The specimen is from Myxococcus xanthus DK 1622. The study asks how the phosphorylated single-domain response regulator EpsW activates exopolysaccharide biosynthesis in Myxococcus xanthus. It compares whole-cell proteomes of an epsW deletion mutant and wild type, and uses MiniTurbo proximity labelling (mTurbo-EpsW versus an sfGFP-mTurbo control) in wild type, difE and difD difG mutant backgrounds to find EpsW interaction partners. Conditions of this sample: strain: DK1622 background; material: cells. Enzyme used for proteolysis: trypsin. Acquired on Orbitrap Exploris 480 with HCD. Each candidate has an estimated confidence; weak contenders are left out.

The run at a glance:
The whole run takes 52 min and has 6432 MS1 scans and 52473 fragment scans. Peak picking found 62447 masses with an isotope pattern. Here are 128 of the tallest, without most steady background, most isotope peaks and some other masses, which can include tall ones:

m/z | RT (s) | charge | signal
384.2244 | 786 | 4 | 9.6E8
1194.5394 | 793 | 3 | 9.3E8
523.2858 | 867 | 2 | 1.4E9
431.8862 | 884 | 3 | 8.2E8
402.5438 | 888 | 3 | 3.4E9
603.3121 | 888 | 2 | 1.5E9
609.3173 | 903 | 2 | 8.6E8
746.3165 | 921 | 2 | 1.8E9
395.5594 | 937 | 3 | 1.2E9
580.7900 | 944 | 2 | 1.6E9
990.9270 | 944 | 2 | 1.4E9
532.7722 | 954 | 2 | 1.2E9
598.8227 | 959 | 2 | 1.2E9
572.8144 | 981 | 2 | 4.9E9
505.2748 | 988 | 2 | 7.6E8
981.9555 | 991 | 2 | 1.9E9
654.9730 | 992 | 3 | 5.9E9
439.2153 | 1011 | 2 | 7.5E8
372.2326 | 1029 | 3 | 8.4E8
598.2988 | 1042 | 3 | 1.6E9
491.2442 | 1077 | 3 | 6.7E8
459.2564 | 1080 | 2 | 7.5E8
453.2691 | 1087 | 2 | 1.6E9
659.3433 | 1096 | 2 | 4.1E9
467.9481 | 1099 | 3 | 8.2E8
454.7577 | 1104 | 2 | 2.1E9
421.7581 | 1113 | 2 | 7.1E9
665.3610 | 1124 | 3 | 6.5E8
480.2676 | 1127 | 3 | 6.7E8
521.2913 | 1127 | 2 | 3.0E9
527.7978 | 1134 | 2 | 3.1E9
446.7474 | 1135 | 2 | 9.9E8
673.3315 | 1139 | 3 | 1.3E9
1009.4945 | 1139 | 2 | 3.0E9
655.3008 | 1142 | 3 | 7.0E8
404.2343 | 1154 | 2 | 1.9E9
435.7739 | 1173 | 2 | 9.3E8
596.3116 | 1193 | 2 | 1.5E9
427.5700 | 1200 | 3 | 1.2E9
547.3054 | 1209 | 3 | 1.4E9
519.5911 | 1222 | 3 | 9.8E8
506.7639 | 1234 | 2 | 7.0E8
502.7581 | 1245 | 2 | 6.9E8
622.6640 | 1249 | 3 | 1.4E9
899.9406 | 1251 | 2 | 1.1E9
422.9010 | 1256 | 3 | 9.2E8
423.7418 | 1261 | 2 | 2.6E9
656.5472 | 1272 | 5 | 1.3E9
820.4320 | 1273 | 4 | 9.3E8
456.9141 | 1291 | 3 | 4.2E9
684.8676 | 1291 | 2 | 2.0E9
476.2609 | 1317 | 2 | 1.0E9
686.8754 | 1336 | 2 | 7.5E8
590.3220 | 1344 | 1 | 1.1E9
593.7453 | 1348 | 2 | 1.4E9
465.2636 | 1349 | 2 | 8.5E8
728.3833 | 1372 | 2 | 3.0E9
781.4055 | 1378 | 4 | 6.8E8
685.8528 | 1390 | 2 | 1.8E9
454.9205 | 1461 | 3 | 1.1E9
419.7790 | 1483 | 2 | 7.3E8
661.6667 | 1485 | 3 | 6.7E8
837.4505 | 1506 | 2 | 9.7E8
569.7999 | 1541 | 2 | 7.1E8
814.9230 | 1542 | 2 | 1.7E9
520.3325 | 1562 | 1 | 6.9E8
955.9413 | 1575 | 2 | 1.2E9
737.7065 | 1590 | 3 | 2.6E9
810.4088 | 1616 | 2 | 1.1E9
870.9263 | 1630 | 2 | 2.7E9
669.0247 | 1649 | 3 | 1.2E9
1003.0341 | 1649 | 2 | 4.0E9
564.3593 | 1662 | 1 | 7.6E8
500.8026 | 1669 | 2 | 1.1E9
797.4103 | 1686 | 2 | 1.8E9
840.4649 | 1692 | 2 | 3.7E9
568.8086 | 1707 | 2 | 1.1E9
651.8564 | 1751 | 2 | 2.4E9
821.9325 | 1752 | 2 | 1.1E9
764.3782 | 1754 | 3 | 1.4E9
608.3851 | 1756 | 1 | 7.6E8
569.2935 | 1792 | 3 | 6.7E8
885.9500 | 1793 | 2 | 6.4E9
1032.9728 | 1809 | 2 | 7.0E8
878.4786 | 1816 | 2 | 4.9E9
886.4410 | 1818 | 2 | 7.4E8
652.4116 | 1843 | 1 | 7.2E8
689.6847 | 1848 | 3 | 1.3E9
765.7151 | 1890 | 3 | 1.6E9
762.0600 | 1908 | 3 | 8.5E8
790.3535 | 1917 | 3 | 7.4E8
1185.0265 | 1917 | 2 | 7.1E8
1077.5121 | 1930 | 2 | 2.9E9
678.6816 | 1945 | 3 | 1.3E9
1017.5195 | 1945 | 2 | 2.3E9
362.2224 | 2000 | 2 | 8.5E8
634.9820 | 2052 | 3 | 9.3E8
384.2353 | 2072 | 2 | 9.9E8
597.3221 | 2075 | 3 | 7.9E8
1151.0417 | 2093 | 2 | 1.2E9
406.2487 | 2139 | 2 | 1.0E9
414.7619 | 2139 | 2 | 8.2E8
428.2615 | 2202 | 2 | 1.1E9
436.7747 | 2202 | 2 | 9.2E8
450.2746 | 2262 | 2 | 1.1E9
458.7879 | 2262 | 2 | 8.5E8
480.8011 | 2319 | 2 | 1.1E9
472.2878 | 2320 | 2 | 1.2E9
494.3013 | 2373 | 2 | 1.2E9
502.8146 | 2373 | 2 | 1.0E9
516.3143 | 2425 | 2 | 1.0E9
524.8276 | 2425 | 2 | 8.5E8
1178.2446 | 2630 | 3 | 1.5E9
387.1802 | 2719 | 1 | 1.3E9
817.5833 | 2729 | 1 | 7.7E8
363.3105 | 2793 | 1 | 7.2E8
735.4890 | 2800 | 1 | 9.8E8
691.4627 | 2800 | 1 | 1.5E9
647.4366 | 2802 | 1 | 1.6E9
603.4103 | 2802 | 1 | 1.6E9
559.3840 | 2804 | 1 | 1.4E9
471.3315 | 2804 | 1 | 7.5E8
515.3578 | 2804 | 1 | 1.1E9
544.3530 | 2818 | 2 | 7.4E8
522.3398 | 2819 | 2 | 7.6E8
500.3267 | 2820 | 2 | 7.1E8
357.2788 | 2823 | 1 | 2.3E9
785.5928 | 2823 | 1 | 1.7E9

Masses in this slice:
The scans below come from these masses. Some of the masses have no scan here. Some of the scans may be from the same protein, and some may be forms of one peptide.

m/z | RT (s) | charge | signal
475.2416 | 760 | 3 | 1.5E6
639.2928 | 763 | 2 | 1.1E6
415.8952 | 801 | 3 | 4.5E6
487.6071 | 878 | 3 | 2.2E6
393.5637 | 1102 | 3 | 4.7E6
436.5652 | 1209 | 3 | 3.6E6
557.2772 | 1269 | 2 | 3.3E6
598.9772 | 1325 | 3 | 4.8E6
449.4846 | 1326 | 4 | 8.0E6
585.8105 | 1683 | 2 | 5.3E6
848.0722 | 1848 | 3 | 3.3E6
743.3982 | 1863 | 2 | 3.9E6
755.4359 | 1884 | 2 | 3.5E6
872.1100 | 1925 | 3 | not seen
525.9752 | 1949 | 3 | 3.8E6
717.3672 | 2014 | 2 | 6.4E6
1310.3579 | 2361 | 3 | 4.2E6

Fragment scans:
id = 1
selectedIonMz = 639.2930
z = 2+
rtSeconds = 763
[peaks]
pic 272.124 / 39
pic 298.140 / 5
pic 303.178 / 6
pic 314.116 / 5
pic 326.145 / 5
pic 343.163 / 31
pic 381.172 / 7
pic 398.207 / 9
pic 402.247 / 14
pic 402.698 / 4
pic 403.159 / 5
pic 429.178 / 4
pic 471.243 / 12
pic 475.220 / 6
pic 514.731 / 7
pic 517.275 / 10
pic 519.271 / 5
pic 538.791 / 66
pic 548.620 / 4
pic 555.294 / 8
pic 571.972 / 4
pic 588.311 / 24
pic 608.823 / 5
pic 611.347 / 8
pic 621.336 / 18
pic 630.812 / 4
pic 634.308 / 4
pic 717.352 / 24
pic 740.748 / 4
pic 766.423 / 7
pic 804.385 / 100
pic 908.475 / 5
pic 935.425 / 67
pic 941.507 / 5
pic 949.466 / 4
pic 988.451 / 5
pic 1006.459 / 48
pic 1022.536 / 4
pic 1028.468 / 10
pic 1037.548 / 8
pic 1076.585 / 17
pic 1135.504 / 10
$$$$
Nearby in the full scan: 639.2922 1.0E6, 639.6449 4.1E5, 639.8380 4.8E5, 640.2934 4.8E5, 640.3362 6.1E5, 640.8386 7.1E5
Annotated peaks:
m/z 303.178: y2 +QR
m/z 402.247: y3 +V
m/z 517.275: y4 +D
m/z 588.311: y5 +A
m/z 717.352: y6 +E
m/z 804.385: y7 +S
m/z 402.698: y7 2+
m/z 935.425: y8 +M
m/z 1006.459: y9 +A
m/z 1135.504: y10 +E
m/z 272.124: b3 +AAE
m/z 343.163: b4 +A
m/z 988.451: y9-H2O
Possible sequences:
* AAEAMSEADVQR 99%
From: DGPF domain protein (MXAN_0680, Q1DEH5)

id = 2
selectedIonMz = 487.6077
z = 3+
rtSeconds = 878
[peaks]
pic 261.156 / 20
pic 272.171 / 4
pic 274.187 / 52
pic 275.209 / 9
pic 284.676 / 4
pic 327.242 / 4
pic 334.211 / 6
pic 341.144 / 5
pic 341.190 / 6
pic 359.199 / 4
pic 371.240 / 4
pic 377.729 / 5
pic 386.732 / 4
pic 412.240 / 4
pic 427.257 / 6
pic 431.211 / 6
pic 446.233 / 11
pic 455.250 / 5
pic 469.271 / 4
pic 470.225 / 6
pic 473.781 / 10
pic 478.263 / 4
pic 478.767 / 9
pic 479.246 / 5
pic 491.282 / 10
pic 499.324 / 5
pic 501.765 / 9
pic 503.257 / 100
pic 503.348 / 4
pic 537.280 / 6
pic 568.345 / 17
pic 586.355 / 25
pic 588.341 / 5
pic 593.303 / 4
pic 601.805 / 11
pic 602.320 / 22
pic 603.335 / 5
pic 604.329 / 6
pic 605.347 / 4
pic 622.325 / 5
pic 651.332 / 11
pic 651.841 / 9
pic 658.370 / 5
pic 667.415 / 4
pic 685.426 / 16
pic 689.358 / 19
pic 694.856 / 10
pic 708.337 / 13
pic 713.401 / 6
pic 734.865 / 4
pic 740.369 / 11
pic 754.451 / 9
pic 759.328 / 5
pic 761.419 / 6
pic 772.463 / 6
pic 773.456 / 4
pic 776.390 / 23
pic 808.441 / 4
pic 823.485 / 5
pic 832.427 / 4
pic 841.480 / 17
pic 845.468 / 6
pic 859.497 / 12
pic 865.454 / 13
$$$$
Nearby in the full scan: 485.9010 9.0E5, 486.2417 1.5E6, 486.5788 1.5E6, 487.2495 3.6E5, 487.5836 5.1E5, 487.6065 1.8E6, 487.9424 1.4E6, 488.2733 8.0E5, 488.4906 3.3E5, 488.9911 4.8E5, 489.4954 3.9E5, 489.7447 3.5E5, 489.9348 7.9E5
Annotated peaks:
m/z 274.187: y2 +VR
m/z 446.233: y4 +GD
m/z 503.257: y5 +G
m/z 602.320: y6 +V
m/z 689.358: y7 +S
m/z 776.390: y8 +S
m/z 327.242: b3 +KVV
m/z 499.324: b5 +AT
m/z 586.355: b6 +S
m/z 685.426: b7 +V
m/z 772.463: b8 +S
m/z 386.732: b8 2+
m/z 859.497: b9 +S
m/z 568.345: b6-H2O
m/z 284.676: b6-H2O 2+
m/z 667.415: b7-H2O
m/z 334.211: b7-H2O 2+
m/z 754.451: b8-H2O
m/z 377.729: b8-H2O 2+
m/z 841.480: b9-H2O
Possible sequences:
* KVVATSVSSVGGDVR 99%
From: DUF4097 domain-containing protein (HNV28_16950, A0A7Y4MS01)

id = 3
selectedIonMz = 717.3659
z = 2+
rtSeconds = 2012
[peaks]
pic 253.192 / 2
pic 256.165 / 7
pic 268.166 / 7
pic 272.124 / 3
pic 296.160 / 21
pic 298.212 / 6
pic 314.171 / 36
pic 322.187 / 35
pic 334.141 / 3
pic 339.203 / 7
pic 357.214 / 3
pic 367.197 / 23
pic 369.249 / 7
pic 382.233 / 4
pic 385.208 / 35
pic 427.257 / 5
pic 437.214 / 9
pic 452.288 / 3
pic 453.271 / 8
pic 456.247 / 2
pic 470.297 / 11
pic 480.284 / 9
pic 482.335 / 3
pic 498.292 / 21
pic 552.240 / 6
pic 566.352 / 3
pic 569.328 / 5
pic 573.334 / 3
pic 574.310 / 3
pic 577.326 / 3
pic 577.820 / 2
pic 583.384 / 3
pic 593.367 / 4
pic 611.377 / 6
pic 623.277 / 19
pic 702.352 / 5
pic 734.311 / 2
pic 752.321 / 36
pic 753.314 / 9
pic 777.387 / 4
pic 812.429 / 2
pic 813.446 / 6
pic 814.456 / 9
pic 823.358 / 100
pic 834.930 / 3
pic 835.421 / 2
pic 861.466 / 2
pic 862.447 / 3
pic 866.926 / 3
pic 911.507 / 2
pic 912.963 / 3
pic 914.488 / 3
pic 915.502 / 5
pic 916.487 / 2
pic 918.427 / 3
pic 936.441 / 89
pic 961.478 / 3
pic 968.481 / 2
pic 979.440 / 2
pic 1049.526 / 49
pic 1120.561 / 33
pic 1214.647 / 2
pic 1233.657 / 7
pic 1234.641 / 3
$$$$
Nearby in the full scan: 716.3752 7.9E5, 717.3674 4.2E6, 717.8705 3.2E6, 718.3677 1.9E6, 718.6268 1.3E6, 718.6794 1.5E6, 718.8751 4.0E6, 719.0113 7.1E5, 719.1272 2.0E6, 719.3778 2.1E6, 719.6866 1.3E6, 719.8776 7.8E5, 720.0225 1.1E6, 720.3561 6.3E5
Annotated peaks:
m/z 322.187: y2 +FR
m/z 437.214: y3 +D
m/z 552.240: y4 +D
m/z 623.277: y5 +A
m/z 752.321: y6 +E
m/z 823.358: y7 +A
m/z 936.441: y8 +L
m/z 1049.526: y9 +L
m/z 1120.561: y10 +A
m/z 1233.657: y11 +L
m/z 314.171: b3 +EAL
m/z 385.208: b4 +A
m/z 498.292: b5 +L
m/z 611.377: b6 +L
m/z 734.311: y6-H2O
m/z 918.427: y8-H2O
m/z 296.160: b3-H2O
m/z 367.197: b4-H2O
m/z 480.284: b5-H2O
m/z 593.367: b6-H2O
m/z 357.214: a4
m/z 470.297: a5
m/z 583.384: a6
m/z 256.165: internal ALA
m/z 272.124: internal AEA
m/z 298.212: internal LAL
m/z 369.249: internal ALAL
m/z 427.257: internal LLAE
Possible sequences:
* EALALLAEADDFR 99%
From: Uncharacterized protein (MXAN_3701, Q1D636)

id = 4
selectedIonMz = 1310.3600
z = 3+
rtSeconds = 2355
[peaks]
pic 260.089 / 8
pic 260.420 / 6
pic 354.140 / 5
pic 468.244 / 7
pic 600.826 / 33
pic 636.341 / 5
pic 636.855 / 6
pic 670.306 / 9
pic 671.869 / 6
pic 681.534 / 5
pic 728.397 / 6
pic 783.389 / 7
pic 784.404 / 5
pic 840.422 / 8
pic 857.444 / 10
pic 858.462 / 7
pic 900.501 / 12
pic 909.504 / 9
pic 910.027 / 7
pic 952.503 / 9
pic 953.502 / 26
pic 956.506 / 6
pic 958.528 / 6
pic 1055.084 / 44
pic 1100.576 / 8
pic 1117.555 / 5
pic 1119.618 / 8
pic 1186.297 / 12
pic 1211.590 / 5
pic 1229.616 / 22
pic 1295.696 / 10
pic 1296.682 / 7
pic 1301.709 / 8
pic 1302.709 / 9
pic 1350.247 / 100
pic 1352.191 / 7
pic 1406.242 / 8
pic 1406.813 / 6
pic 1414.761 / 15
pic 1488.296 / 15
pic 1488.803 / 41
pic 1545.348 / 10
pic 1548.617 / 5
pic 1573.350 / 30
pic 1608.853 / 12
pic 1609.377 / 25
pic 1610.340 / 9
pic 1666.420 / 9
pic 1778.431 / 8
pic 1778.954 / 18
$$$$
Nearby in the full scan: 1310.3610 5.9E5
Annotated peaks: no ion series assigned
Possible sequences: no peptide assigned

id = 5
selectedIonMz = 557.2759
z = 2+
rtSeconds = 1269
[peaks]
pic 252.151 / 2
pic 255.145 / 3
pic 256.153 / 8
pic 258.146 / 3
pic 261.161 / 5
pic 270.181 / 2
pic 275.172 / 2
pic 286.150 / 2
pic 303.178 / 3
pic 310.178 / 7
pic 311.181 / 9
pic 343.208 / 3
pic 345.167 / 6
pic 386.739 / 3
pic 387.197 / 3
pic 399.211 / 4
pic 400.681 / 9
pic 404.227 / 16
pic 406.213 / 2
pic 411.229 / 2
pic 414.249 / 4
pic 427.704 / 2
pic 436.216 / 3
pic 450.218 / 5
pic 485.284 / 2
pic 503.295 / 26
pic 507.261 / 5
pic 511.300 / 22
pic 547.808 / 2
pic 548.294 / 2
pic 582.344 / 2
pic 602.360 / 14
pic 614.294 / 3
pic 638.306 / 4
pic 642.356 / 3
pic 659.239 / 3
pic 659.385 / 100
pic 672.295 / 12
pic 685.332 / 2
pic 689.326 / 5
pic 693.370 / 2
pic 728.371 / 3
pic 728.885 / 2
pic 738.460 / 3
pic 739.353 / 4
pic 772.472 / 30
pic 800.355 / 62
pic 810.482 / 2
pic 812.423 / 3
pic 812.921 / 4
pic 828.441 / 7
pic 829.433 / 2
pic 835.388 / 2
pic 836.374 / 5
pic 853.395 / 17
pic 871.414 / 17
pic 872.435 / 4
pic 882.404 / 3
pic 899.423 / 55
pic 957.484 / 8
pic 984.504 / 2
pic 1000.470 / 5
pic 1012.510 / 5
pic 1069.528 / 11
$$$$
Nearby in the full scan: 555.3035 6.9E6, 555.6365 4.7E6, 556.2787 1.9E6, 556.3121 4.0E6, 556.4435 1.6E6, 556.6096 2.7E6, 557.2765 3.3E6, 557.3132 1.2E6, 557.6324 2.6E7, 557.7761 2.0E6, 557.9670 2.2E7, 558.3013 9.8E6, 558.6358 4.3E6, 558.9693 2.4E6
Annotated peaks:
m/z 275.172: y2 +QK
m/z 406.213: y3 +M
m/z 507.261: y4 +T
m/z 638.306: y5 +M
m/z 739.353: y6 +T
m/z 853.395: y7 +N
m/z 1000.470: y8 +F
m/z 261.161: b2 +LF
m/z 258.146: y2-NH3
m/z 835.388: y7-H2O
m/z 836.374: y7-NH3
Possible sequences:
* LFNTMTMQK 90%
From: Cysteine--tRNA ligase (cysS, Q1D924)

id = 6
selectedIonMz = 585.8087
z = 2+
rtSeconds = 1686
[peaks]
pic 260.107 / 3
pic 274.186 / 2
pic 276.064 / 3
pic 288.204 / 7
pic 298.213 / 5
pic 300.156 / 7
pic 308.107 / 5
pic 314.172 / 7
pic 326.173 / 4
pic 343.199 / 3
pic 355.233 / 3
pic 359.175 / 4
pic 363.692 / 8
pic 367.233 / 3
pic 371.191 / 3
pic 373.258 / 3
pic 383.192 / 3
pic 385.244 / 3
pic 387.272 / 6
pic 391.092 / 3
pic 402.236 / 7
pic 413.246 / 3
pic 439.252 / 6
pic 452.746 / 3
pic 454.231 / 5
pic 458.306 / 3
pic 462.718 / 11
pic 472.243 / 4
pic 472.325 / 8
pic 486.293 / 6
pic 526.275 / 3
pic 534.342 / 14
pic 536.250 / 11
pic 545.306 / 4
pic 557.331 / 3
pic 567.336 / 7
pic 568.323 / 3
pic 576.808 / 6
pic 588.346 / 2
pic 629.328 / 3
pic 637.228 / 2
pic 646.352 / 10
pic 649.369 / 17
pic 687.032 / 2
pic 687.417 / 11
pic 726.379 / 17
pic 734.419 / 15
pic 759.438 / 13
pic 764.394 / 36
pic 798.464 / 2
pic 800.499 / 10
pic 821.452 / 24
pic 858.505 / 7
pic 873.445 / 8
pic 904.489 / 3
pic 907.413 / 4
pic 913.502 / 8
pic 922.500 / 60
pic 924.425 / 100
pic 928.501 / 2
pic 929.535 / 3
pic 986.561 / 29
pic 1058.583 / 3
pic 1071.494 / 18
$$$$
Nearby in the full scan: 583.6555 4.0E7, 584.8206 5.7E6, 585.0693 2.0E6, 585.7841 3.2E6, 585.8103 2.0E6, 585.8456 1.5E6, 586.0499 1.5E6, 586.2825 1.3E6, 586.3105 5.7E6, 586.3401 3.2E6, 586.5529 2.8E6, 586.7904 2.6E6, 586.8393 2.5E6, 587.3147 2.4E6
Annotated peaks:
m/z 274.186: y2 +VR
m/z 373.258: y3 +V
m/z 472.325: y4 +V
m/z 734.419: y6 +FD
m/z 821.452: y7 +S
m/z 922.500: y8 +T
m/z 904.489: y8-H2O
m/z 452.746: y8-H2O 2+
m/z 576.808: precursor-H2O 2+
m/z 298.213: internal VVV
m/z 314.172: internal DVV
Possible sequences:
* TFTSFDVVVR 99%
From: Cysteine--tRNA ligase (cysS, Q1D924)
Another precursor seems to contribute: VFC(+57.02)DDFVLR, 2+, precursor 585.78. Ions: y2 288.204, y3 387.272, y4 534.342, b5 637.228, y5 649.369, y6 764.394, y7 924.425, y8 1071.494

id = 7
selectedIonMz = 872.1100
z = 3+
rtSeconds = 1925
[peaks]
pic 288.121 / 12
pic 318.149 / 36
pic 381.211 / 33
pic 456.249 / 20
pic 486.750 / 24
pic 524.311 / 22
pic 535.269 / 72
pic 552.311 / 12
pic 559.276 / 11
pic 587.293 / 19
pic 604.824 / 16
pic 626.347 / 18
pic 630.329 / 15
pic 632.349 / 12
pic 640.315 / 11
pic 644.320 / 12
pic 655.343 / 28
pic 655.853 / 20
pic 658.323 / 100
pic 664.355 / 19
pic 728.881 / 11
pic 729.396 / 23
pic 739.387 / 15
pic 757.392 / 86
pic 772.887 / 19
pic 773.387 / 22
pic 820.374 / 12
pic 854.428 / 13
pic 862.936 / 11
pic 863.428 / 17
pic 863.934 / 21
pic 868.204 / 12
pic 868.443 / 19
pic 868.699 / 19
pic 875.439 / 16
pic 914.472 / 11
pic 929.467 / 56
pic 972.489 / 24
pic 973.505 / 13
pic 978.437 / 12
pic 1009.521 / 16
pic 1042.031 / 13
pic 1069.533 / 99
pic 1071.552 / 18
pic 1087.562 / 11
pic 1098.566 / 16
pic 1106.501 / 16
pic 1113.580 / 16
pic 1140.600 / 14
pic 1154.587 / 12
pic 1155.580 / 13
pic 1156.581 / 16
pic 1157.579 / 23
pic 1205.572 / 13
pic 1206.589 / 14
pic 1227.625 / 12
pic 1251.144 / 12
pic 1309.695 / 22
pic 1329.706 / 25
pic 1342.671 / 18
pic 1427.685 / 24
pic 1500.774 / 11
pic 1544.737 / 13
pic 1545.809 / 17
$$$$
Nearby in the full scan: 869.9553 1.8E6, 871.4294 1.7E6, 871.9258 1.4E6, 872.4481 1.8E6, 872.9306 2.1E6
Annotated peaks:
m/z 875.439: y9
m/z 972.489: y10 +P
m/z 486.750: y10 2+
m/z 1069.533: y11 +P
m/z 535.269: y11 2+
m/z 1140.600: y12 +A
m/z 644.320: y13 2+ +F
m/z 632.349: b7
m/z 729.396: b8 +P
m/z 929.467: b10 +AE
m/z 1113.580: b12 +PS
m/z 1545.809: b16
m/z 559.276: y6-NH3
m/z 1309.695: b14-H2O
Possible sequences:
* TPPPAPAPAEPSLTFAPPPAMDVSAGK 90%
From: Uncharacterized protein (MXAN_3701, Q1D636)

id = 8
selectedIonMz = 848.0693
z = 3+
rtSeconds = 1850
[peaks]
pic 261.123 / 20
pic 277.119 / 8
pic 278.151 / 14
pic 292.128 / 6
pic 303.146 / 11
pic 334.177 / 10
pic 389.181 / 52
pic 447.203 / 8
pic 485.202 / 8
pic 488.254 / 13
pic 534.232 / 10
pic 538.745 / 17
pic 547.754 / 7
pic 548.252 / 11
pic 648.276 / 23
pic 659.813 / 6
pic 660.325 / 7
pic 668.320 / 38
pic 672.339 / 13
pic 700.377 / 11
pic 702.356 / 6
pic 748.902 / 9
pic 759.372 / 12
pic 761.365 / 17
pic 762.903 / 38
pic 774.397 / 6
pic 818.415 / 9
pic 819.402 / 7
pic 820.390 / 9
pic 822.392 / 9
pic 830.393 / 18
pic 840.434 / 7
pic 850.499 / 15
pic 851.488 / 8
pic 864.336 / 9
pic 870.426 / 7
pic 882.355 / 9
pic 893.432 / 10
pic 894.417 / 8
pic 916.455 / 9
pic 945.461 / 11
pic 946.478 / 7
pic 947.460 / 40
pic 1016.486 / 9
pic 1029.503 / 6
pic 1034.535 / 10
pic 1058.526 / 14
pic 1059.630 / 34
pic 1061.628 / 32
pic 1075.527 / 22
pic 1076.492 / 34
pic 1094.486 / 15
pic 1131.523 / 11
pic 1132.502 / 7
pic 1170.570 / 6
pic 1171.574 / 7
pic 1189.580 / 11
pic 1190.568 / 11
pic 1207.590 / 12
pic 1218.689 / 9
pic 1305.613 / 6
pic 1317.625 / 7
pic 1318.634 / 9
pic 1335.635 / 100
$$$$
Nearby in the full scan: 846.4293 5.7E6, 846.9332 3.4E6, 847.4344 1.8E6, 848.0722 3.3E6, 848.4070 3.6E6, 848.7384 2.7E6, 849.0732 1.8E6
Annotated peaks: no ion series assigned
Possible sequences: no confident match

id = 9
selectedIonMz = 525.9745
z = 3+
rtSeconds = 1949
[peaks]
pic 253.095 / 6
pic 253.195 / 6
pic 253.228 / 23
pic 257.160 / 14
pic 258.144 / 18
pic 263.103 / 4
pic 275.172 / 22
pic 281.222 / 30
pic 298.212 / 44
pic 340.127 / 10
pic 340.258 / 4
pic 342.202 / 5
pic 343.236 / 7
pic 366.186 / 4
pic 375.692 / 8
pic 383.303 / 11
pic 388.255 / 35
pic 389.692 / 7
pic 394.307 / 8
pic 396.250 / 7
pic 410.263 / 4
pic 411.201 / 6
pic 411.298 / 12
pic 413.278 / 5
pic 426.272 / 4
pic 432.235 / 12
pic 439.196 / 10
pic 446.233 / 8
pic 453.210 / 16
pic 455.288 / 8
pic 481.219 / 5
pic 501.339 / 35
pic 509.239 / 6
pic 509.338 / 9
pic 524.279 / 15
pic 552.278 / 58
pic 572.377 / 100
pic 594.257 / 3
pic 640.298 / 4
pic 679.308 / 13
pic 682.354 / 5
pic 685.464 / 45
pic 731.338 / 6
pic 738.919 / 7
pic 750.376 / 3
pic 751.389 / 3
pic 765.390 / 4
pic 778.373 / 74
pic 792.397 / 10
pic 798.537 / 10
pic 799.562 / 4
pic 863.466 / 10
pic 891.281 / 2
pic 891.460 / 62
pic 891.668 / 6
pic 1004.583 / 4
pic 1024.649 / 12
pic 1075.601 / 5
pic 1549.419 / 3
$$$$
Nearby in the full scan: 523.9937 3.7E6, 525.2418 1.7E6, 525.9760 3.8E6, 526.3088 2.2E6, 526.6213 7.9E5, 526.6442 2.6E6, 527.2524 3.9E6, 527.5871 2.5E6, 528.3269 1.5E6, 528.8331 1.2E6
Annotated peaks:
m/z 275.172: y2 +QK
m/z 388.255: y3 +I
m/z 501.339: y4 +I
m/z 572.377: y5 +A
m/z 685.464: y6 +I
m/z 343.236: y6 2+
m/z 798.537: y7 +I
m/z 1024.649: y9 +PE
m/z 738.919: y13 2+
m/z 439.196: b4
m/z 552.278: b5 +L
m/z 778.373: b7 +PE
m/z 389.692: b7 2+
m/z 891.460: b8 +I
m/z 446.233: b8 2+
m/z 257.160: y2-H2O
m/z 258.144: y2-NH3
m/z 455.288: y8-H2O 2+
m/z 411.201: a4
m/z 750.376: a7
m/z 863.466: a8
m/z 253.095: internal DH
m/z 298.212: internal IIA
m/z 340.127: internal SDH
m/z 411.298: internal IIAI
m/z 426.272: internal AIIQ
m/z 453.210: internal SDHL
Possible sequences:
* VSDHLPEIIAIIQK 99%
From: Cysteine--tRNA ligase (cysS, Q1D924)

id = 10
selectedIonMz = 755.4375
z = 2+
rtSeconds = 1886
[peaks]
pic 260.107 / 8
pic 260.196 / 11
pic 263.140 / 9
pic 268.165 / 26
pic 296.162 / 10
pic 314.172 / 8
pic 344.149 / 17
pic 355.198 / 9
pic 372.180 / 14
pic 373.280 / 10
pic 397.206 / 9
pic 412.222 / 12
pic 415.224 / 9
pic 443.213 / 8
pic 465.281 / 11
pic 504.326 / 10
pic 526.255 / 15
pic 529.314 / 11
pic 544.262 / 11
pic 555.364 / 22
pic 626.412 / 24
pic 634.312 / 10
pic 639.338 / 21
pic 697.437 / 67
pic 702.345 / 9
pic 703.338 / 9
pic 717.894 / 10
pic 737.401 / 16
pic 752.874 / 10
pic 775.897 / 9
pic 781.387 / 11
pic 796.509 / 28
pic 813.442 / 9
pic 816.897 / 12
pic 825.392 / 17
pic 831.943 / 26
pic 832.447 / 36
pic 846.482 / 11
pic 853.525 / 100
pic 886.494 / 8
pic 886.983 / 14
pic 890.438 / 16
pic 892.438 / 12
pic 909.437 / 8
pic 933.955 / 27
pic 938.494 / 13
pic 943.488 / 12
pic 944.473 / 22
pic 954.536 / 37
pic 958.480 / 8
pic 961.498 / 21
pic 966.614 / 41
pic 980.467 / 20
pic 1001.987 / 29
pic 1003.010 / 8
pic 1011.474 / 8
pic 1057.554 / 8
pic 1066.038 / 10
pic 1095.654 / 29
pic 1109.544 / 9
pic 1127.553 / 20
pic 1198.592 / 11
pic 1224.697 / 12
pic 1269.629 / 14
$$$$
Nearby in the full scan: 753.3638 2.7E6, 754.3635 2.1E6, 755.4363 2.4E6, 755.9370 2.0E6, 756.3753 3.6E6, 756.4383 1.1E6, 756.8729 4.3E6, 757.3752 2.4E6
Annotated peaks:
m/z 555.364: y5
m/z 697.437: y7 +AA
m/z 796.509: y8 +V
m/z 853.525: y9 +G
m/z 966.614: y10 +L
m/z 1095.654: y11 +E
m/z 1224.697: y12 +E
m/z 415.224: b4
m/z 544.262: b5 +E
m/z 813.442: b8 +LGV
m/z 268.165: b3-H2O
m/z 397.206: b4-H2O
m/z 526.255: b5-H2O
m/z 639.338: b6-H2O
m/z 372.180: internal LEE
Possible sequences:
* ATLEELGVAAPLVAR 99%
From: Group 1 truncated hemoglobin (MXAN_6920, Q1CX39)

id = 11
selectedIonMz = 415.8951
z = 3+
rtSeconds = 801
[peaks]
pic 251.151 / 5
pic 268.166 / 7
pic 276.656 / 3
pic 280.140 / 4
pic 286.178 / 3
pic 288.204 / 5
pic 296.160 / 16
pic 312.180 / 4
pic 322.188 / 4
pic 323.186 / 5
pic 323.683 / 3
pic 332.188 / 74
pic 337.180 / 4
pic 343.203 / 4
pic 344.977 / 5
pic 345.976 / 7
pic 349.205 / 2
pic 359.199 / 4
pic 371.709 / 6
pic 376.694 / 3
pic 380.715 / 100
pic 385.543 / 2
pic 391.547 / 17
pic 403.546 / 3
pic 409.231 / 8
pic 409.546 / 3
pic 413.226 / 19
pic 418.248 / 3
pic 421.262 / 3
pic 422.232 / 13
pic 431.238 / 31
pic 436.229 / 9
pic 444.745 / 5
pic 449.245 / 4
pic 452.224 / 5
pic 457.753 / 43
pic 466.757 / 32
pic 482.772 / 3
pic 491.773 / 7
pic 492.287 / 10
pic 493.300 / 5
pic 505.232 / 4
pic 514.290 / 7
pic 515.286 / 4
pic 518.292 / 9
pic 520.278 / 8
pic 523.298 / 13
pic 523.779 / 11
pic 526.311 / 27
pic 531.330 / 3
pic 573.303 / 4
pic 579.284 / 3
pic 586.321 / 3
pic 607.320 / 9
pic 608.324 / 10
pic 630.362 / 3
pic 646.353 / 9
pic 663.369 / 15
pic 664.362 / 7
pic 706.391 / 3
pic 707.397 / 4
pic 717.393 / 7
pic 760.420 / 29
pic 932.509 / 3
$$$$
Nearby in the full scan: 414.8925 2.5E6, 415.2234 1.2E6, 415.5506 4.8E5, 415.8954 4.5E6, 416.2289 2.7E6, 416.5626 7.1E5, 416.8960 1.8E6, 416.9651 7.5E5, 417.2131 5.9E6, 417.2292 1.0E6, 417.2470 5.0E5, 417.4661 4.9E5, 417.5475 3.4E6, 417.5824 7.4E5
Annotated peaks:
m/z 312.180: y2 +HR
m/z 413.226: y3 +T
m/z 526.311: y4 +L
m/z 663.369: y5 +H
m/z 332.188: y5 2+
m/z 760.420: y6 +P
m/z 380.715: y6 2+
m/z 431.238: y7 2+ +T
m/z 932.509: y8 +A
m/z 466.757: y8 2+
m/z 523.298: y9 2+ +L
m/z 349.205: y9 3+
m/z 323.186: y5-H2O 2+
m/z 371.709: y6-H2O 2+
m/z 422.232: y7-H2O 2+
m/z 457.753: y8-H2O 2+
m/z 514.290: y9-H2O 2+
m/z 296.160: b3-H2O
m/z 286.178: a3
m/z 251.151: internal HL
Possible sequences:
* EALATPHLTHR 99%
From: Uncharacterized protein (MXAN_3701, Q1D636)

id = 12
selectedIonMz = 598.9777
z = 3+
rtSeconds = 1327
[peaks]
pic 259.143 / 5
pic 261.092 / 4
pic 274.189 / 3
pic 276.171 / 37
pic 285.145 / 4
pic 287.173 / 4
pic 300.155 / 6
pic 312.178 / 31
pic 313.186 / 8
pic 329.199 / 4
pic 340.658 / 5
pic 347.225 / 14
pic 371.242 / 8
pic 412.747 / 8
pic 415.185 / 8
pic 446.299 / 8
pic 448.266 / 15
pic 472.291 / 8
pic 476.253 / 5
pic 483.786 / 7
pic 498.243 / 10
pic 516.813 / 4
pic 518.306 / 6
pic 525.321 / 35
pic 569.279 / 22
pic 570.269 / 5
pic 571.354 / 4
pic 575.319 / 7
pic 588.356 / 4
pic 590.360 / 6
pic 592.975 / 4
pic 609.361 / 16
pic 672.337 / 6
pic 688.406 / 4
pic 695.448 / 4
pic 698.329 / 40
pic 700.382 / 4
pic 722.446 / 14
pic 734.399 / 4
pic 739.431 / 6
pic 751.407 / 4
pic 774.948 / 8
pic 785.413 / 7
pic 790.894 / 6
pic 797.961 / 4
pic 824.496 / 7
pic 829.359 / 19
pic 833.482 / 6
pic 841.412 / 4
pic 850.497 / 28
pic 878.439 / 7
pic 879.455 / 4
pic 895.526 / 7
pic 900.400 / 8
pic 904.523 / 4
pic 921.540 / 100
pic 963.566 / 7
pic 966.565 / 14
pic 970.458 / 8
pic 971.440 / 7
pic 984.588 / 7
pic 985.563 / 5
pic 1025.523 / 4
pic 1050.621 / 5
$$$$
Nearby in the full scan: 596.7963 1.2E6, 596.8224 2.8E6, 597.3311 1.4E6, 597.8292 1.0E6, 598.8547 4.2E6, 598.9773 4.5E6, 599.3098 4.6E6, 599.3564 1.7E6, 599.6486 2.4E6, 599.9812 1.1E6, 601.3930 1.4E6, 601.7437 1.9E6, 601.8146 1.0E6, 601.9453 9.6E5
Annotated peaks:
m/z 312.178: y2 +HR
m/z 498.243: y4 +AD
m/z 569.279: y5 +A
m/z 285.145: y5 2+
m/z 698.329: y6 +E
m/z 829.359: y7 +M
m/z 415.185: y7 2+
m/z 900.400: y8 +A
m/z 971.440: y9 +A
m/z 790.894: y15 2+
m/z 841.412: y16 2+ +T
m/z 695.448: b7
m/z 824.496: b8 +E
m/z 412.747: b8 2+
m/z 895.526: b9 +A
m/z 448.266: b9 2+
m/z 966.565: b10 +A
m/z 483.786: b10 2+
m/z 340.658: y6-H2O 2+
m/z 592.975: precursor-H2O 3+
m/z 287.173: internal TGK
m/z 300.155: internal VEA
Possible sequences:
* LTGKPVVEAAMEAADHR 99%
From: Uncharacterized protein (MXAN_3701, Q1D636)
Another precursor seems to contribute: FKAQIYVLSK, 2+, precursor 598.86. Ions: b2 276.171, y4 446.299, y5 609.361, y6 722.446, y8 921.540, b8 963.566

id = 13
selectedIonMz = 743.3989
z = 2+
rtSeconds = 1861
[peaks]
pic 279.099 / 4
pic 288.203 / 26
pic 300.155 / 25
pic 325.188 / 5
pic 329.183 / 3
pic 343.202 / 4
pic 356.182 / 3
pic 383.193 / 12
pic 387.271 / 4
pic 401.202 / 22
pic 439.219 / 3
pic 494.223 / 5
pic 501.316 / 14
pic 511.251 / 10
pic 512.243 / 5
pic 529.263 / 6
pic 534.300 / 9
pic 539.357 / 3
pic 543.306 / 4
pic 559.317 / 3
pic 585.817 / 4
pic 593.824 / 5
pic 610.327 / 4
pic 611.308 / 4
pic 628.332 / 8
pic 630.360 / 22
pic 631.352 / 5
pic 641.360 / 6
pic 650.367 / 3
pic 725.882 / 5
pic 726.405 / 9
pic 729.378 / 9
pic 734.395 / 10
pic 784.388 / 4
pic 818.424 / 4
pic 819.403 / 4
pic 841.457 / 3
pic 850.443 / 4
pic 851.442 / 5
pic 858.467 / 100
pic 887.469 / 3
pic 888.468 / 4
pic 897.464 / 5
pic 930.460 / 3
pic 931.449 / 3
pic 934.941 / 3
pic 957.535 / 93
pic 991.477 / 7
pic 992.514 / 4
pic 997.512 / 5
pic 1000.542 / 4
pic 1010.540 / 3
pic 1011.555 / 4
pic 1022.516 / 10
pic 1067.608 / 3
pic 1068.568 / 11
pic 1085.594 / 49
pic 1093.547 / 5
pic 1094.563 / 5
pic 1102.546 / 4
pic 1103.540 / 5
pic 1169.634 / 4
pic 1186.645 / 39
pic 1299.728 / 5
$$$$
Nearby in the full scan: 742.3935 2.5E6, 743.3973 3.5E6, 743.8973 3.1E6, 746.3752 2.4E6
Annotated peaks:
m/z 288.203: y2 +LR
m/z 387.271: y3 +V
m/z 501.316: y4 +N
m/z 630.360: y5 +E
m/z 858.467: y7 +DL
m/z 957.535: y8 +V
m/z 1085.594: y9 +Q
m/z 543.306: y9 2+
m/z 1186.645: y10 +T
m/z 593.824: y10 2+
m/z 1299.728: y11 +L
m/z 650.367: y11 2+
m/z 300.155: b3 +GEL
m/z 401.202: b4 +T
m/z 529.263: b5 +Q
m/z 628.332: b6 +V
m/z 1068.568: y9-NH3
m/z 534.300: y9-H2O 2+
m/z 641.360: y11-H2O 2+
m/z 383.193: b4-H2O
m/z 511.251: b5-H2O
m/z 611.308: b6-NH3
m/z 734.395: precursor-H2O 2+
m/z 329.183: internal TQV
Possible sequences:
* GELTQVDLENVLR 99%
From: Uncharacterized protein (MXAN_3701, Q1D636)

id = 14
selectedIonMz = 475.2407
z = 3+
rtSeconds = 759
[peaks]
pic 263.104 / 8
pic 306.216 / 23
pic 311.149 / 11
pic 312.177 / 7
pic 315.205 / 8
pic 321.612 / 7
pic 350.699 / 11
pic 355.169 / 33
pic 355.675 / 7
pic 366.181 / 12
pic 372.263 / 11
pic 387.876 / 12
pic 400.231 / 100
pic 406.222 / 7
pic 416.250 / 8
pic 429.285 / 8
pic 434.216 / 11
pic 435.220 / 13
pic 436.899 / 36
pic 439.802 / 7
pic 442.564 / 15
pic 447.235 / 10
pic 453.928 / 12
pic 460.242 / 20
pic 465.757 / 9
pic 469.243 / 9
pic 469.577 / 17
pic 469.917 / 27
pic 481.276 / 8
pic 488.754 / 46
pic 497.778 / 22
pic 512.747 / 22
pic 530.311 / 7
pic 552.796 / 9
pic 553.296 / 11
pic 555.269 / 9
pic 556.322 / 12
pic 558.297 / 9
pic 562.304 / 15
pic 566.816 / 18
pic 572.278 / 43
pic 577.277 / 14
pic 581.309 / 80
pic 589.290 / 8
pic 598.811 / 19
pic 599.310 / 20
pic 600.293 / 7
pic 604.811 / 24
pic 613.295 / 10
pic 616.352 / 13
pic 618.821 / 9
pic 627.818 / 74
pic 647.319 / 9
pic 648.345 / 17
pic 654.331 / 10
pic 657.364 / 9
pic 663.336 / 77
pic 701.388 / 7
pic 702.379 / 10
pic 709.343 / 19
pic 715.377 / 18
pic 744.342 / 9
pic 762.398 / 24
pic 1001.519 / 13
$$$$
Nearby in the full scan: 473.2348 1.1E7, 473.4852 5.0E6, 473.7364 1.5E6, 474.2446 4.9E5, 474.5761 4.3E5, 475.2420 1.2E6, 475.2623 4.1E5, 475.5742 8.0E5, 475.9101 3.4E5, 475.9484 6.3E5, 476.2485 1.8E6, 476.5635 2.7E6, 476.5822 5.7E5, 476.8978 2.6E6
Annotated peaks:
m/z 400.231: y3 +PQR
m/z 572.278: y5 +GD
m/z 709.343: y6 +H
m/z 355.169: y6 2+
m/z 460.242: y8 2+ +PL
m/z 488.754: y9 2+ +G
m/z 552.796: y10 2+ +K
m/z 581.309: y11 2+ +G
m/z 387.876: y11 3+
m/z 436.899: y12 3+ +F
m/z 263.104: b2 +DF
m/z 715.377: b7
m/z 512.747: b10 2+ +HGD
m/z 469.243: precursor-H2O 3+
m/z 553.296: y10 2+ isotope
Possible sequences:
* DFGKGPLHGDPQR 99%
From: Cysteine--tRNA ligase (cysS, Q1D924)

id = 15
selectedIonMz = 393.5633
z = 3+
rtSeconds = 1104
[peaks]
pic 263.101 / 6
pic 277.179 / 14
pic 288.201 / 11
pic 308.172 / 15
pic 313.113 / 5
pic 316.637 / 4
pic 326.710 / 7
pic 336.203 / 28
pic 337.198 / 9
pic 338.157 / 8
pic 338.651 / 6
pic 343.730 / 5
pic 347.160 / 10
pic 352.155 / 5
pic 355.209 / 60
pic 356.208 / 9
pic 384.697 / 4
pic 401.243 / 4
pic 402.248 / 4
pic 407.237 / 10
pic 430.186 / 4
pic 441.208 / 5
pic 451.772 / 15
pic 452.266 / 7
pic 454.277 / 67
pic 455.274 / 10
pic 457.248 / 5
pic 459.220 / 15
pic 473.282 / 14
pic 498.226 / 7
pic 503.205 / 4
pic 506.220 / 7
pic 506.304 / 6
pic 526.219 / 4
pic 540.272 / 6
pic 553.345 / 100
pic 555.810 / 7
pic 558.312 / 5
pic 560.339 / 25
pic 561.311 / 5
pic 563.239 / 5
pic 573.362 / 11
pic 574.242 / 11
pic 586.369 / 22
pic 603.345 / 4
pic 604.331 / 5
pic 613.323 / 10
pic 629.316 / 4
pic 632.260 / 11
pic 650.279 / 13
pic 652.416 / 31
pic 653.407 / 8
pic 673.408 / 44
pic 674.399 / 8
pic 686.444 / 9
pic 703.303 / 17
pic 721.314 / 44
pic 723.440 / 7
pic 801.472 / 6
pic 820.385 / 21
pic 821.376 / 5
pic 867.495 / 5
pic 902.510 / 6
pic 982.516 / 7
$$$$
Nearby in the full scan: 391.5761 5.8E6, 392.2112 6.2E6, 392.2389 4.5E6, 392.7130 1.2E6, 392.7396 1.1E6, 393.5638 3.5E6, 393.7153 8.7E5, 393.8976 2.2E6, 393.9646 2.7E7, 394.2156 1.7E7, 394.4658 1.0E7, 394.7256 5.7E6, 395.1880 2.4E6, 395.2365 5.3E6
Annotated peaks:
m/z 573.362: y5
m/z 686.444: y6 +L
m/z 343.730: y6 2+
m/z 801.472: y7 +D
m/z 401.243: y7 2+
m/z 902.510: y8 +T
m/z 451.772: y8 2+
Possible sequences:
* YLTDLGIQKK 90%
From: Uncharacterized protein (MXAN_3701, Q1D636)

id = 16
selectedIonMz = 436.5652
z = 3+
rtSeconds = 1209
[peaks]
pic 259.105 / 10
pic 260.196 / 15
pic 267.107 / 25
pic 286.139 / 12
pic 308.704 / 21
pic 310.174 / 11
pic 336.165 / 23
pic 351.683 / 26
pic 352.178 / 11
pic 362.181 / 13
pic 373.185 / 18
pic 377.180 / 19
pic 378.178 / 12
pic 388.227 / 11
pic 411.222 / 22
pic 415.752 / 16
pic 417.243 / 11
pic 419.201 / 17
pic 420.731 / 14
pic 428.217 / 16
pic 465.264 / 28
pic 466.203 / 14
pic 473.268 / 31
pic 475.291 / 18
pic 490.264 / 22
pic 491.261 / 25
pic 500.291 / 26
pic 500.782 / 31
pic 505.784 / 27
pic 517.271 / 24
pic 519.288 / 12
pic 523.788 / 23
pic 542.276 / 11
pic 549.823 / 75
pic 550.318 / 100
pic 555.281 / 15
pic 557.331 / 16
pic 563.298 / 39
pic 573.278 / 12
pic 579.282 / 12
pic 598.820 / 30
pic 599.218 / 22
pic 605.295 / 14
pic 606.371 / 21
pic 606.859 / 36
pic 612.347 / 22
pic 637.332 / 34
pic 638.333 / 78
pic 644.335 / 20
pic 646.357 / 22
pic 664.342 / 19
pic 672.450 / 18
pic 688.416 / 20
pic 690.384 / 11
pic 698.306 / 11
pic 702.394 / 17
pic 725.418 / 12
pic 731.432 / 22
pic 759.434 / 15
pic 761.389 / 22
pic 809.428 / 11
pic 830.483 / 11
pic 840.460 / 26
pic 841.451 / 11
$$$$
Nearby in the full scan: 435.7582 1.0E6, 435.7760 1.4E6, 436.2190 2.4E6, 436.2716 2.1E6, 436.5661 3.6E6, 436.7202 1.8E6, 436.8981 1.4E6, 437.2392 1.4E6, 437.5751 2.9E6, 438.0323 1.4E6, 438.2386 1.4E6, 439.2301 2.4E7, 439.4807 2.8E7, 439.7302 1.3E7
Annotated peaks:
m/z 260.196: y2 +IK
m/z 308.704: y5 2+ +DKI
m/z 731.432: y6 +D
m/z 830.483: y7 +V
m/z 415.752: y7 2+
m/z 473.268: y8 2+ +D
m/z 523.788: y9 2+ +T
Possible sequences:
* NFTDVDDKIIK 90%
From: Cysteine--tRNA ligase (cysS, Q1D924)
Another precursor seems to contribute: RTDLSAFENVR, 3+, precursor 436.56. Ions: b3 373.185, y3 388.227, y4 517.271, b6 644.335, y5 664.342

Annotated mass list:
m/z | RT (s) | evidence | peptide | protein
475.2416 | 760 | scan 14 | DFGKGPLHGDPQR | cysS
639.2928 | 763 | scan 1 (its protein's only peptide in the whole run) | AAEAMSEADVQR | DGPF domain protein (Q1DEH5) (rests on one peptide)
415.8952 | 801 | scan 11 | EALATPHLTHR | Uncharacterized protein (Q1D636)
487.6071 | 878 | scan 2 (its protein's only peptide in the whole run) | KVVATSVSSVGGDVR | DUF4097 domain-containing protein (A0A7Y4MS01) (rests on one peptide)
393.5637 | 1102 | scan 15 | YLTDLGIQKK | Uncharacterized protein (Q1D636)
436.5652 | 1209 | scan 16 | NFTDVDDKIIK | cysS
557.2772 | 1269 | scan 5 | LFNTMTMQK | cysS
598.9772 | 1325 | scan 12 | LTGKPVVEAAMEAADHR | Uncharacterized protein (Q1D636)
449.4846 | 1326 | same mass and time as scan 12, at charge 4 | LTGKPVVEAAMEAADHR | Uncharacterized protein (Q1D636)
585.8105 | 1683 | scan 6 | TFTSFDVVVR | cysS
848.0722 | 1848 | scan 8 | unknown | -
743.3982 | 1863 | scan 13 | GELTQVDLENVLR | Uncharacterized protein (Q1D636)
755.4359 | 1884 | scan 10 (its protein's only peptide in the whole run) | ATLEELGVAAPLVAR | Group 1 truncated hemoglobin (Q1CX39) (rests on one peptide)
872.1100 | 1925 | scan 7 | TPPPAPAPAEPSLTFAPPPAMDVSAGK | Uncharacterized protein (Q1D636)
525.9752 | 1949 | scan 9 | VSDHLPEIIAIIQK | cysS
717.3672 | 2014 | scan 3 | EALALLAEADDFR | Uncharacterized protein (Q1D636)
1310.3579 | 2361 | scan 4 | unknown | -

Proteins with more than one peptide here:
- Scans 3, 7, 11, 12, 13 and 15: 6 peptides of Uncharacterized protein (MXAN_3701, Q1D636). These scans cover residues 173-185, 239-265, 335-351, 367-379, 443-453 and 462-471 of its 534 residues.
- Scans 5, 6, 9, 14 and 16: 5 peptides of Cysteine--tRNA ligase (cysS, Q1D924). These scans cover residues 23-31, 62-71, 85-95, 133-146 and 352-364 of its 504 residues.